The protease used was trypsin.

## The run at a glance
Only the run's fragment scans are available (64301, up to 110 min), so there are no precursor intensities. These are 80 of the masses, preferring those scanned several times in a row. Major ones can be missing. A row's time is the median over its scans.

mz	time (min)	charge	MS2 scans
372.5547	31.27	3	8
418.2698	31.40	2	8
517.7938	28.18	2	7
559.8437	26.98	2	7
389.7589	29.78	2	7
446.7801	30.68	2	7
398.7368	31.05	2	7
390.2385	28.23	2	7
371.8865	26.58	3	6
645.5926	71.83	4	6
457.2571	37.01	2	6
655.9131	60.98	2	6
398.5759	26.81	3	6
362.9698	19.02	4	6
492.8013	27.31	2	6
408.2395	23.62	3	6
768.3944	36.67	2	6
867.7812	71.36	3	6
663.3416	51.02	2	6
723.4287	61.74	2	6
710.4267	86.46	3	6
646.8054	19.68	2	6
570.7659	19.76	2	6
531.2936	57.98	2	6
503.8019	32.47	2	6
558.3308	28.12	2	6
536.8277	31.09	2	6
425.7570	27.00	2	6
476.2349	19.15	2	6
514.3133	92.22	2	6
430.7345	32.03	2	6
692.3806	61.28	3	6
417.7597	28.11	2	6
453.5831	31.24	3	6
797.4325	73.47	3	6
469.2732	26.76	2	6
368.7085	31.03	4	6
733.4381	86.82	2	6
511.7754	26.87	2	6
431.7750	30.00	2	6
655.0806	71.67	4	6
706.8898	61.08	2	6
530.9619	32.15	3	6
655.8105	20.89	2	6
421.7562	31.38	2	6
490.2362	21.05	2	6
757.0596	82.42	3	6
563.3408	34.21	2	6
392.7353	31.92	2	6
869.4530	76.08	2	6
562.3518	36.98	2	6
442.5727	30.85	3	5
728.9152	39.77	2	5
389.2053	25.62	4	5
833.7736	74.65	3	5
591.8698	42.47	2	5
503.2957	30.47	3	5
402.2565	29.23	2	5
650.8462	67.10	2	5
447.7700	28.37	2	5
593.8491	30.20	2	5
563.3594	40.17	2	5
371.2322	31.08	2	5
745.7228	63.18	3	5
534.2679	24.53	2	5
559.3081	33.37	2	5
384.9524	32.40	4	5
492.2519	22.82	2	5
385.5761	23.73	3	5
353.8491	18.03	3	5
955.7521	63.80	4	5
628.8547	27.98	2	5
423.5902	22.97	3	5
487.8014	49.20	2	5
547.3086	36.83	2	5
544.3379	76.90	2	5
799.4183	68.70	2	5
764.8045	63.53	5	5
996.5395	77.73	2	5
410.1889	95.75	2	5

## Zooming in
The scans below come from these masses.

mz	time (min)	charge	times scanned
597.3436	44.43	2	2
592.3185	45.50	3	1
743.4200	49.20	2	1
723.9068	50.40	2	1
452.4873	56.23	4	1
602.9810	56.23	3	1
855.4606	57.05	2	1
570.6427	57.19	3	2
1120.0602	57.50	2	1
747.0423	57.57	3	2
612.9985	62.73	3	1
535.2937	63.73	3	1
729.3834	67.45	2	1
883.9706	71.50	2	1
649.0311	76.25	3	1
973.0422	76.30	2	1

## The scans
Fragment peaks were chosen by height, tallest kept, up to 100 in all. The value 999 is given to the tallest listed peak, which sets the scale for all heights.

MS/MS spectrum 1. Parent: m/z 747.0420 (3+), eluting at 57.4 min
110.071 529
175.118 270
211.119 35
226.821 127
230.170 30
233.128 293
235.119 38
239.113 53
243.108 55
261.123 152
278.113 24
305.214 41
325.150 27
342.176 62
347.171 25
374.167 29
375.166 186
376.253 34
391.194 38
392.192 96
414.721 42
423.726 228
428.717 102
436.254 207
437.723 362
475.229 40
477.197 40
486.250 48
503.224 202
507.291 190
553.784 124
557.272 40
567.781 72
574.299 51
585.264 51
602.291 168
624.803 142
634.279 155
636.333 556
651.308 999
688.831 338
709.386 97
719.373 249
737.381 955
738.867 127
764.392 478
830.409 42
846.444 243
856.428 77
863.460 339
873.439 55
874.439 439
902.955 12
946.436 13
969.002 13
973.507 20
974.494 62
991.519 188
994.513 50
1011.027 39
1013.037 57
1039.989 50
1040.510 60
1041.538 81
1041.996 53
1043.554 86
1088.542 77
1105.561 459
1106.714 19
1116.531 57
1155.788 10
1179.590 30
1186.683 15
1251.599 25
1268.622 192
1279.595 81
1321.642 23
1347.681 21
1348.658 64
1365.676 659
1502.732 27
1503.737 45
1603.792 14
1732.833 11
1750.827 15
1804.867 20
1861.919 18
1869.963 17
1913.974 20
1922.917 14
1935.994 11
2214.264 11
Top candidate: (+304.21)-MAETHPYNQVIPYTDR (confident)
Explained peaks: 110.071 = Imm-H; 175.118 = y1; 211.119 = internal-TH-28; 233.128 = internal-PY-28; 235.119 = internal-HP; 239.113 = internal-TH; 243.108 = internal-NQ; 261.123 = internal-PY; 278.113 = internal-YN; 305.214 = tag ion; 342.176 = internal-NQV; 374.167 = y3-17; 375.166 = internal-PYN; 391.194 = y3; 428.717 = b5-18^2+; 436.254 = b1; 437.723 = b5^2+; 477.197 = internal-PYTD; 486.250 = b6^2+; 503.224 = internal-PYNQ; 507.291 = b2; 567.781 = b7^2+; 602.291 = internal-PYNQV; 624.803 = b8^2+; 634.279 = y5-17; 636.333 = b3; 651.308 = y5; 688.831 = b9^2+; 709.386 = a4; 719.373 = b4-18; 737.381 = b4; 764.392 = y6; 846.444 = a5; 856.428 = b5-18; 863.460 = y7; 874.439 = b5; 973.507 = y8-18; 974.494 = y8-17; 991.519 = y8; 1088.542 = y9-17; 1105.561 = y9; 1251.599 = y10-17; 1268.622 = y10; 1348.658 = y11-17; 1365.676 = y11; 1502.732 = y12; 1503.737 = y12 M+1; 1603.792 = y13; 1732.833 = y14

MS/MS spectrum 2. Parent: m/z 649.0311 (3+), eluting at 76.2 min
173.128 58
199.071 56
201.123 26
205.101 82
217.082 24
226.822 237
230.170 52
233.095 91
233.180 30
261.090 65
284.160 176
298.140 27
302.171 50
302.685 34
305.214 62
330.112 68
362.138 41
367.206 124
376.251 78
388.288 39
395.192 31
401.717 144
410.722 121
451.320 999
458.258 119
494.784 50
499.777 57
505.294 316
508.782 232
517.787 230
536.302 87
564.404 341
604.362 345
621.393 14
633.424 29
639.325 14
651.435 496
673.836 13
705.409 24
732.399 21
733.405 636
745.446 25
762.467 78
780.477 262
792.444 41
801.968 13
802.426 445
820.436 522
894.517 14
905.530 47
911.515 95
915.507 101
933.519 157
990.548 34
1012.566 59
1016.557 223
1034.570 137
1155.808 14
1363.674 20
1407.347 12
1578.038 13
Top candidate: (+304.21)-AEVESLTMESLK(+304.21) (confident)
Explained peaks: 173.128 = internal-SL-28; 199.071 = internal-ES-18; 201.123 = internal-SL; 205.101 = internal-TM-28; 217.082 = internal-ES; 233.095 = internal-TM; 261.090 = internal-ME; 284.160 = internal-SLT-18; 302.171 = internal-SLT; 305.214 = tag ion; 362.138 = internal-TME; 376.251 = b1; 451.320 = y1; 505.294 = b2; 564.404 = y2; 604.362 = b3; 633.424 = y3-18; 651.435 = y3; 705.409 = a4; 733.405 = b4; 762.467 = y4-18; 780.477 = y4; 792.444 = a5; 802.426 = b5-18; 820.436 = b5; 905.530 = a6; 911.515 = y5; 915.507 = b6-18; 933.519 = b6; 1012.566 = y6; 1016.557 = b7-18; 1034.570 = b7; 1363.674 = b10-18

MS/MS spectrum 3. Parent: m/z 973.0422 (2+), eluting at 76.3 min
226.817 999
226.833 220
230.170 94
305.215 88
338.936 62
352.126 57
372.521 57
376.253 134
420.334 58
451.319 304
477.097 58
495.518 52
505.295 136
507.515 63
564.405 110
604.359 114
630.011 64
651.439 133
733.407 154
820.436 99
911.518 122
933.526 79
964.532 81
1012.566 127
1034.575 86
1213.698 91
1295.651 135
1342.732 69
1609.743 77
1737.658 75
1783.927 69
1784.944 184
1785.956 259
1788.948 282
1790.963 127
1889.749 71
Same neutral mass as scan 2, in a different charge state and at about the same time. Recurring here: that scan's b5, b6, b7, y1, y2, y3, y5 and y6.
Top candidate: (+304.21)-AEVESLTMESLK(+304.21) (confident)
Explained peaks: 305.215 = tag ion; 376.253 = b1; 451.319 = y1; 505.295 = b2; 564.405 = y2; 604.359 = b3; 651.439 = y3; 733.407 = b4; 820.436 = b5; 911.518 = y5; 933.526 = b6; 964.532 = precursor-17^2+; 1012.566 = y6; 1034.575 = b7

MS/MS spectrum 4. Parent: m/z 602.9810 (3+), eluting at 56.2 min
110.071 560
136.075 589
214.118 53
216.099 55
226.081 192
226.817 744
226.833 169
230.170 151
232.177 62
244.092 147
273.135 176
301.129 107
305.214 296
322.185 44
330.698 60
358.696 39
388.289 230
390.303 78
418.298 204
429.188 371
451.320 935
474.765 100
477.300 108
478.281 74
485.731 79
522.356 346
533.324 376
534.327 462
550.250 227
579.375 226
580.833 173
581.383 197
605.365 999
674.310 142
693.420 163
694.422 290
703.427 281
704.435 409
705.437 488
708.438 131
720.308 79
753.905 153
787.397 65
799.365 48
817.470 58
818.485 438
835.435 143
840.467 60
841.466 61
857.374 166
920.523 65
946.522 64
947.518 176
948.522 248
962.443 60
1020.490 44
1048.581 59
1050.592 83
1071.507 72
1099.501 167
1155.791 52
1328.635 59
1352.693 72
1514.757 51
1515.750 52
Top candidate: HYGRPMDIEWAK(+304.21) (confident)
Explained peaks: 110.071 = Imm-H; 136.075 = Imm-Y; 273.135 = a2; 301.129 = b2; 305.214 = tag ion; 429.188 = b7^2+; 451.320 = y1; 485.731 = b8^2+; 522.356 = y2; 550.250 = b9^2+; 708.438 = y3; 753.905 = y10^2+; 835.435 = y11^2+; 857.374 = b7; 1071.507 = a9; 1099.501 = b9

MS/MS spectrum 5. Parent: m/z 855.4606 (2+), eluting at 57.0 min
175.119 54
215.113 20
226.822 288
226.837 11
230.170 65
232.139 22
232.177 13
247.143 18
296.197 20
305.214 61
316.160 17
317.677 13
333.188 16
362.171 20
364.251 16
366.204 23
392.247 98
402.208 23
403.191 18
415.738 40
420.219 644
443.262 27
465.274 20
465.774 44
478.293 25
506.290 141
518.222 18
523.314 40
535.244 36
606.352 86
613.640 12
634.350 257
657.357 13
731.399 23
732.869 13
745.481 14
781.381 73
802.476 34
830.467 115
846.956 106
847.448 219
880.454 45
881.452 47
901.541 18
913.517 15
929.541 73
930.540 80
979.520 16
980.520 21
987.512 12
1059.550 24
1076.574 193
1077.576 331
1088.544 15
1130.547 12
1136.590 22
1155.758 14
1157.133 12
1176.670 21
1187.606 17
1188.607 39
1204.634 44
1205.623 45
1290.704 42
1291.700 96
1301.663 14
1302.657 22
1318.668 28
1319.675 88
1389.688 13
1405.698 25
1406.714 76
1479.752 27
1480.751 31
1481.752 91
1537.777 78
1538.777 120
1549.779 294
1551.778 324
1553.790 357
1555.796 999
Top candidate: (+304.21)-SNQPVVFVDSTGR (confident)
Explained peaks: 175.119 = y1; 215.113 = y2-17; 232.139 = y2; 296.197 = internal-PVV; 305.214 = tag ion; 316.160 = y3-17; 333.188 = y3; 362.171 = internal-FVD; 364.251 = a1; 392.247 = b1; 402.208 = y4-18; 403.191 = y4-17; 420.219 = y4; 443.262 = internal-PVVF; 478.293 = a2; 506.290 = b2; 518.222 = y5-17; 535.244 = y5; 606.352 = a3; 634.350 = b3; 657.357 = internal-PVVFVD; 731.399 = b4; 781.381 = y7; 802.476 = a5; 830.467 = b5; 846.956 = precursor-17^2+; 880.454 = y8; 881.452 = y8 M+1; 901.541 = a6; 929.541 = b6; 930.540 = b6 M+1; 979.520 = y9; 1059.550 = y10-17; 1076.574 = y10; 1187.606 = y11-17; 1204.634 = y11; 1290.704 = b9; 1301.663 = y12-17; 1302.657 = y12-17 M+1; 1318.668 = y12

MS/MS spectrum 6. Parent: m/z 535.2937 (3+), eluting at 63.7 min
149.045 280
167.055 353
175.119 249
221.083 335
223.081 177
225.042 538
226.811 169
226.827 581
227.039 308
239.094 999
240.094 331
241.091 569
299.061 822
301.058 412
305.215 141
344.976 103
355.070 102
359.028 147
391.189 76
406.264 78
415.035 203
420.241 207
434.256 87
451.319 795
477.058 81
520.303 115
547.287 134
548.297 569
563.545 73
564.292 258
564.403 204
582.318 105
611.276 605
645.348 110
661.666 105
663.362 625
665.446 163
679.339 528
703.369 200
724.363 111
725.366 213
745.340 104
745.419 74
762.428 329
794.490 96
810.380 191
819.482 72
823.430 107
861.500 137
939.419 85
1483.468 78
Top candidate: (+304.21)-DQMMETLK(+304.21) (confident)
Explained peaks: 305.215 = tag ion; 420.241 = b1; 451.319 = y1; 520.303 = a2; 548.297 = b2; 564.403 = y2; 665.446 = y3; 679.339 = b3; 794.490 = y4; 810.380 = b4; 939.419 = b5

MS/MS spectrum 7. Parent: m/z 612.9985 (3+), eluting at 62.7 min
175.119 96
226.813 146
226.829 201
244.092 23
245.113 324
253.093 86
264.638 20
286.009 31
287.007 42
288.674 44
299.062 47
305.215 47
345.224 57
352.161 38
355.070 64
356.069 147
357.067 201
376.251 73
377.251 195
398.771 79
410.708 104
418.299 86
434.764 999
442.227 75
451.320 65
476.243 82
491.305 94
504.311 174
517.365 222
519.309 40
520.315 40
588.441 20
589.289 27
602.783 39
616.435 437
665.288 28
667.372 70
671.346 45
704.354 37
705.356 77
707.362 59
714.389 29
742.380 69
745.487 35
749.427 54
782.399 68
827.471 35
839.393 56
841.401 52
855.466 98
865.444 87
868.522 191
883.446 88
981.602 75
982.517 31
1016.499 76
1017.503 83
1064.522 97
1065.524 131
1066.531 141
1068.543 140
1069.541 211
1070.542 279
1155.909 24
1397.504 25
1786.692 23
Top candidate: (+304.21)-AQYDTVLANEVT(-18.01)AR (doubtful); (+304.21)-AQYDTVLANE(-18.01)VTAR (doubtful)
The peaks do not settle the modification site.
Explained peaks for the leading candidate: 175.119 = y1; 305.215 = tag ion; 376.251 = b1; 504.311 = b2; 667.372 = b3; 671.346 = y6; 742.380 = y7; 782.399 = b4; 855.466 = y8; 865.444 = b5-18; 883.446 = b5; 982.517 = b6

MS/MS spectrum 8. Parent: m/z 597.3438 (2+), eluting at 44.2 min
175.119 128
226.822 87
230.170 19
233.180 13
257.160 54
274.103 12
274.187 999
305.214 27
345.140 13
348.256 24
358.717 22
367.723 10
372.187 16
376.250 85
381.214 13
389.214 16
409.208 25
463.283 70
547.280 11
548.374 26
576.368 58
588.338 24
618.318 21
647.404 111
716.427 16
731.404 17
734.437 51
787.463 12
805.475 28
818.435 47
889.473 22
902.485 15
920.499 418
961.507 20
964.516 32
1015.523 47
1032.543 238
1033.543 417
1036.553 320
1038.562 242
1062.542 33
Top candidate: (+304.21)-ASLASADVR (confident)
Explained peaks: 175.119 = y1; 257.160 = y2-17; 274.103 = internal-SAD; 274.187 = y2; 305.214 = tag ion; 345.140 = internal-ASAD; 348.256 = a1; 372.187 = y3-17; 376.250 = b1; 389.214 = y3; 463.283 = b2; 547.280 = y5; 548.374 = a3; 576.368 = b3; 588.338 = precursor-18^2+; 618.318 = y6; 647.404 = b4; 716.427 = b5-18; 731.404 = y7; 734.437 = b5; 787.463 = b6-18; 805.475 = b6; 818.435 = y8; 902.485 = b7-18; 920.499 = b7

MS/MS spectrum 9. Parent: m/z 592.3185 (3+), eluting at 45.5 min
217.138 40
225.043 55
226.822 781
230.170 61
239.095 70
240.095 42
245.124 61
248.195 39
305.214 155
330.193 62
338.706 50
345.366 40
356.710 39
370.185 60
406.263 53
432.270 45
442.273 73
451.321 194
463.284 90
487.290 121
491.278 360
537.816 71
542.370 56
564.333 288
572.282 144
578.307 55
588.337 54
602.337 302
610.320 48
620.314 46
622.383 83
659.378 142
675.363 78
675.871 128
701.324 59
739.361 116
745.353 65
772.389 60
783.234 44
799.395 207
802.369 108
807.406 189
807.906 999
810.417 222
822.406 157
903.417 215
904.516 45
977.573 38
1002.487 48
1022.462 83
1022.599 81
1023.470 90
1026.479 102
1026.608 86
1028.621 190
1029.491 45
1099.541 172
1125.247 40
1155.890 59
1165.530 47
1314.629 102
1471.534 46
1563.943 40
Top candidate: (+304.21)-RSQPVTTEFYSR (confident)
Explained peaks: 245.124 = y2-17; 305.214 = tag ion; 330.193 = b3-17^2+; 338.706 = b3^2+; 487.290 = b6^2+; 537.816 = b7^2+; 572.282 = y4; 602.337 = b8^2+; 659.378 = b3-17; 675.871 = b9^2+; 701.324 = y5; 802.369 = y6; 903.417 = y7; 1002.487 = y8; 1099.541 = y9; 1314.629 = y11

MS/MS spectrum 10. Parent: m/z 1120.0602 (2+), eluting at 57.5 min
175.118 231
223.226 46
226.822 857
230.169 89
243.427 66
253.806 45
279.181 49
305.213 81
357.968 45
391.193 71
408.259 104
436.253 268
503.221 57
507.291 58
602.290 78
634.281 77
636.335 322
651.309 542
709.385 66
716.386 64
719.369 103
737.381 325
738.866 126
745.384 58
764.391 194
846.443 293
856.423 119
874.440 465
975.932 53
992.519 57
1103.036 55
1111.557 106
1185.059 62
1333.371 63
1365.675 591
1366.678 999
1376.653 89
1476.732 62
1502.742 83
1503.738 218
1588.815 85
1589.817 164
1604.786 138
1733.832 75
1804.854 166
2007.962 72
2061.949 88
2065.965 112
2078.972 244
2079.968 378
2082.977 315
The same neutral mass as scan 1, in a different charge state and at about the same time. Recurring here: scan 1's b4, b5, y1, y3, y5, y6, y11 and y12.
Top candidate: (+304.21)-MAETHPYNQVIPYTDR (confident)
Explained peaks: 175.118 = y1; 305.213 = tag ion; 391.193 = y3; 408.259 = a1; 436.253 = b1; 503.221 = internal-PYNQ; 507.291 = b2; 602.290 = internal-PYNQV; 634.281 = y5-17; 636.335 = b3; 651.309 = y5; 709.385 = a4; 719.369 = b4-18; 737.381 = b4; 764.391 = y6; 846.443 = y7-17; 856.423 = b5-18; 874.440 = b5; 1111.557 = precursor-17^2+; 1365.675 = y11; 1376.653 = b9; 1502.742 = y12; 1588.815 = b11

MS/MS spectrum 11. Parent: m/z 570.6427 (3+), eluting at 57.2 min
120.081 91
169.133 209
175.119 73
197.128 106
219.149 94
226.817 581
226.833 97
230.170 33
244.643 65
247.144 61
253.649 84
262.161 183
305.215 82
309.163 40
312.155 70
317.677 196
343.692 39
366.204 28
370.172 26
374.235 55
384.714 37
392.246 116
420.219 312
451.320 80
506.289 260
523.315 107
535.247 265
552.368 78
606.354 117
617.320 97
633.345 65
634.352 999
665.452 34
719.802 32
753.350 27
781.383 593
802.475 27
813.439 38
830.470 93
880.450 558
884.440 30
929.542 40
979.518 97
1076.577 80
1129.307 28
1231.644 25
Same neutral mass as scan 5, in a different charge state and at about the same time. Shared peaks include scan 5's b6, y1, y4, y5, y7, y8, y9 and y10.
Top candidate: (+304.21)-SNQPVVFVDSTGR (confident)
Explained peaks: 120.081 = Imm-F; 169.133 = internal-PV-28; 175.119 = y1; 197.128 = internal-PV; 219.149 = internal-VF-28; 247.144 = internal-VF; 305.215 = tag ion; 392.246 = b1; 420.219 = y4; 506.289 = b2; 535.247 = y5; 606.354 = a3; 617.320 = b3-17; 634.352 = b3; 781.383 = y7; 802.475 = a5; 813.439 = b5-17; 830.470 = b5; 880.450 = y8; 929.542 = b6; 979.518 = y9; 1076.577 = y10

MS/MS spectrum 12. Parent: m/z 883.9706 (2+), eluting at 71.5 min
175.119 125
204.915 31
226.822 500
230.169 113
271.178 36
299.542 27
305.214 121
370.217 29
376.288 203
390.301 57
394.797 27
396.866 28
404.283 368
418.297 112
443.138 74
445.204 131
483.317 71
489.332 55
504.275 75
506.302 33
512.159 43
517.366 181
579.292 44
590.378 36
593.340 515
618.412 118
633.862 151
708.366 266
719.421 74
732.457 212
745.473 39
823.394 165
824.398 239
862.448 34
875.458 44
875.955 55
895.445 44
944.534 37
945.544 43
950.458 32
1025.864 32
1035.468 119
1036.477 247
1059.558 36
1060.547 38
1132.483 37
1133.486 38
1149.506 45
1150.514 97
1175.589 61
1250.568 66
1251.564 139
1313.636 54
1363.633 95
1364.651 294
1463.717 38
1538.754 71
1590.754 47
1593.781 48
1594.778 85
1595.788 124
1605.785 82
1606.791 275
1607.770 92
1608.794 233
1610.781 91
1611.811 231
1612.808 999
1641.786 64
Top candidate: (+304.21)-VLTNPDDDSAFLR (fairly confident)
Explained peaks: 175.119 = y1; 271.178 = y2-17; 305.214 = tag ion; 376.288 = a1; 404.283 = b1; 443.138 = internal-PDDD; 506.302 = y4; 517.366 = b2; 593.340 = y5; 618.412 = b3; 708.366 = y6; 732.457 = b4; 823.394 = y7; 875.458 = precursor-17^2+; 875.955 = precursor-17^2+ M+1; 944.534 = b6; 945.544 = b6 M+1; 1035.468 = y9; 1059.558 = b7; 1132.483 = y10-17; 1133.486 = y10-17 M+1; 1149.506 = y10; 1250.568 = y11

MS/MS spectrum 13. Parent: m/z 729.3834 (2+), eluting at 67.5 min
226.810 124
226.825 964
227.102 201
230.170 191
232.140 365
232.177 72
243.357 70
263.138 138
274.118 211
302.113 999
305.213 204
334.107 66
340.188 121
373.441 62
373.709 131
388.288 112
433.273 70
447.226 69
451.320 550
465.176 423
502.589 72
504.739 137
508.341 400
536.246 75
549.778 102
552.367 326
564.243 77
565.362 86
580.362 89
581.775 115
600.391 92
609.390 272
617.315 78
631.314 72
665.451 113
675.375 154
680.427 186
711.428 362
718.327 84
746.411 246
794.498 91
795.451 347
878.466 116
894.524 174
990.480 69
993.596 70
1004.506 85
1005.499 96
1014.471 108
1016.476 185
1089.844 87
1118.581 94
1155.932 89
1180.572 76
Top candidate: DWYVVDATGK(+304.21) (confident)
Explained peaks: 274.118 = a2; 302.113 = b2; 305.213 = tag ion; 451.320 = y1; 465.176 = b3; 508.341 = y2; 536.246 = a4; 564.243 = b4; 609.390 = y3; 680.427 = y4; 795.451 = y5; 894.524 = y6; 993.596 = y7

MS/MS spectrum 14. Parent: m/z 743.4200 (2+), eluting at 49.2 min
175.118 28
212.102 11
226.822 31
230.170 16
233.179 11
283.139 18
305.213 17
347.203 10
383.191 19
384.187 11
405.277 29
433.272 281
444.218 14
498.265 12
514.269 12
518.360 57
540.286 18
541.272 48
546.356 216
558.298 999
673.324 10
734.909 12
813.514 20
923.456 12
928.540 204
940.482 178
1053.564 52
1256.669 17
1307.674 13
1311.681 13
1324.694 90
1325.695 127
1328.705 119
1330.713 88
Top candidate: (+304.21)-QIPVADPNATR (confident)
Explained peaks: 175.118 = y1; 212.102 = internal-PN; 283.139 = internal-PNA; 305.213 = tag ion; 347.203 = y3; 383.191 = internal-PVAD; 384.187 = internal-PNAT; 405.277 = a1; 433.272 = b1; 444.218 = y4-17; 518.360 = a2; 540.286 = y5-18; 541.272 = y5-17; 546.356 = b2; 558.298 = y5; 673.324 = y6; 734.909 = precursor-17^2+; 813.514 = b5; 923.456 = y9-17; 928.540 = b6; 940.482 = y9; 1053.564 = y10

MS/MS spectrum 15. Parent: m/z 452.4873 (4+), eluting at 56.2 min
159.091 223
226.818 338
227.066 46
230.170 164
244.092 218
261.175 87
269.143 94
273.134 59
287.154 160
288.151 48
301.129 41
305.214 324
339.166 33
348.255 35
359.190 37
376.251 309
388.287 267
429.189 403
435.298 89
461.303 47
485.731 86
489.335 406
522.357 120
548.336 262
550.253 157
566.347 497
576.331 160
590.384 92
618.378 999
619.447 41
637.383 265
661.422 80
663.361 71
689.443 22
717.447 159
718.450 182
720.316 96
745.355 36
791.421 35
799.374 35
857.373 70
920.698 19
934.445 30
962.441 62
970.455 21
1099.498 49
Same neutral mass as scan 4, at another charge and at about the same time. The peaks in common include that scan's b2, b7, b7^2+, b8^2+, b9, b9^2+ and y2.
Top candidate: HYGRPMDIEWAK(+304.21) (leaning)
Explained peaks: 159.091 = Imm-W; 273.134 = a2; 301.129 = b2; 305.214 = tag ion; 429.189 = b7^2+; 485.731 = b8^2+; 522.357 = y2; 550.253 = b9^2+; 857.373 = b7; 970.455 = b8; 1099.498 = b9

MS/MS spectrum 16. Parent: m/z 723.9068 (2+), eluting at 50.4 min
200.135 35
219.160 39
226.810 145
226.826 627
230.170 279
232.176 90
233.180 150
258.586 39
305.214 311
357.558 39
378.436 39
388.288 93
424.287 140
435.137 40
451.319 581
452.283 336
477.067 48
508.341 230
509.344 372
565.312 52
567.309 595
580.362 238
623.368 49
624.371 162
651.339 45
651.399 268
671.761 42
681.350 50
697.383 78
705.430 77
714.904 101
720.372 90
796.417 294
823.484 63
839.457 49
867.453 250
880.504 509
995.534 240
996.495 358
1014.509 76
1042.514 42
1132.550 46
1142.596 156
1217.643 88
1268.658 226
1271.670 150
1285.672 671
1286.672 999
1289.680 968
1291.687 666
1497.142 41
Top candidate: (+304.21)-FDGTAAEK(+304.21) (confident)
Explained peaks: 305.214 = tag ion; 424.287 = a1; 451.319 = y1; 452.283 = b1; 567.309 = b2; 580.362 = y2; 651.399 = y3; 714.904 = precursor-18^2+; 796.417 = b5; 823.484 = y5; 839.457 = a6; 867.453 = b6; 880.504 = y6; 995.534 = y7; 996.495 = b7

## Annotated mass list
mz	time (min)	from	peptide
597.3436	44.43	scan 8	(+304.21)-ASLASADVR
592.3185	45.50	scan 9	(+304.21)-RSQPVTTEFYSR
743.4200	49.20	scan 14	(+304.21)-QIPVADPNATR
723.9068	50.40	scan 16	(+304.21)-FDGTAAEK(+304.21)
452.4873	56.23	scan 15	HYGRPMDIEWAK(+304.21) (uncertain)
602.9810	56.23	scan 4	HYGRPMDIEWAK(+304.21)
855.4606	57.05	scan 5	(+304.21)-SNQPVVFVDSTGR
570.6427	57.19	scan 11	(+304.21)-SNQPVVFVDSTGR
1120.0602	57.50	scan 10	(+304.21)-MAETHPYNQVIPYTDR
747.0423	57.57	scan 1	(+304.21)-MAETHPYNQVIPYTDR
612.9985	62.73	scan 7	(+304.21)-AQYDTVLANEVT(-18.01)AR (only a guess)
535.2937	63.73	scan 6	(+304.21)-DQMMETLK(+304.21)
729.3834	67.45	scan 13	DWYVVDATGK(+304.21)
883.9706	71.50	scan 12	(+304.21)-VLTNPDDDSAFLR
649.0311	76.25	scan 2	(+304.21)-AEVESLTMESLK(+304.21)
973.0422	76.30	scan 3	(+304.21)-AEVESLTMESLK(+304.21)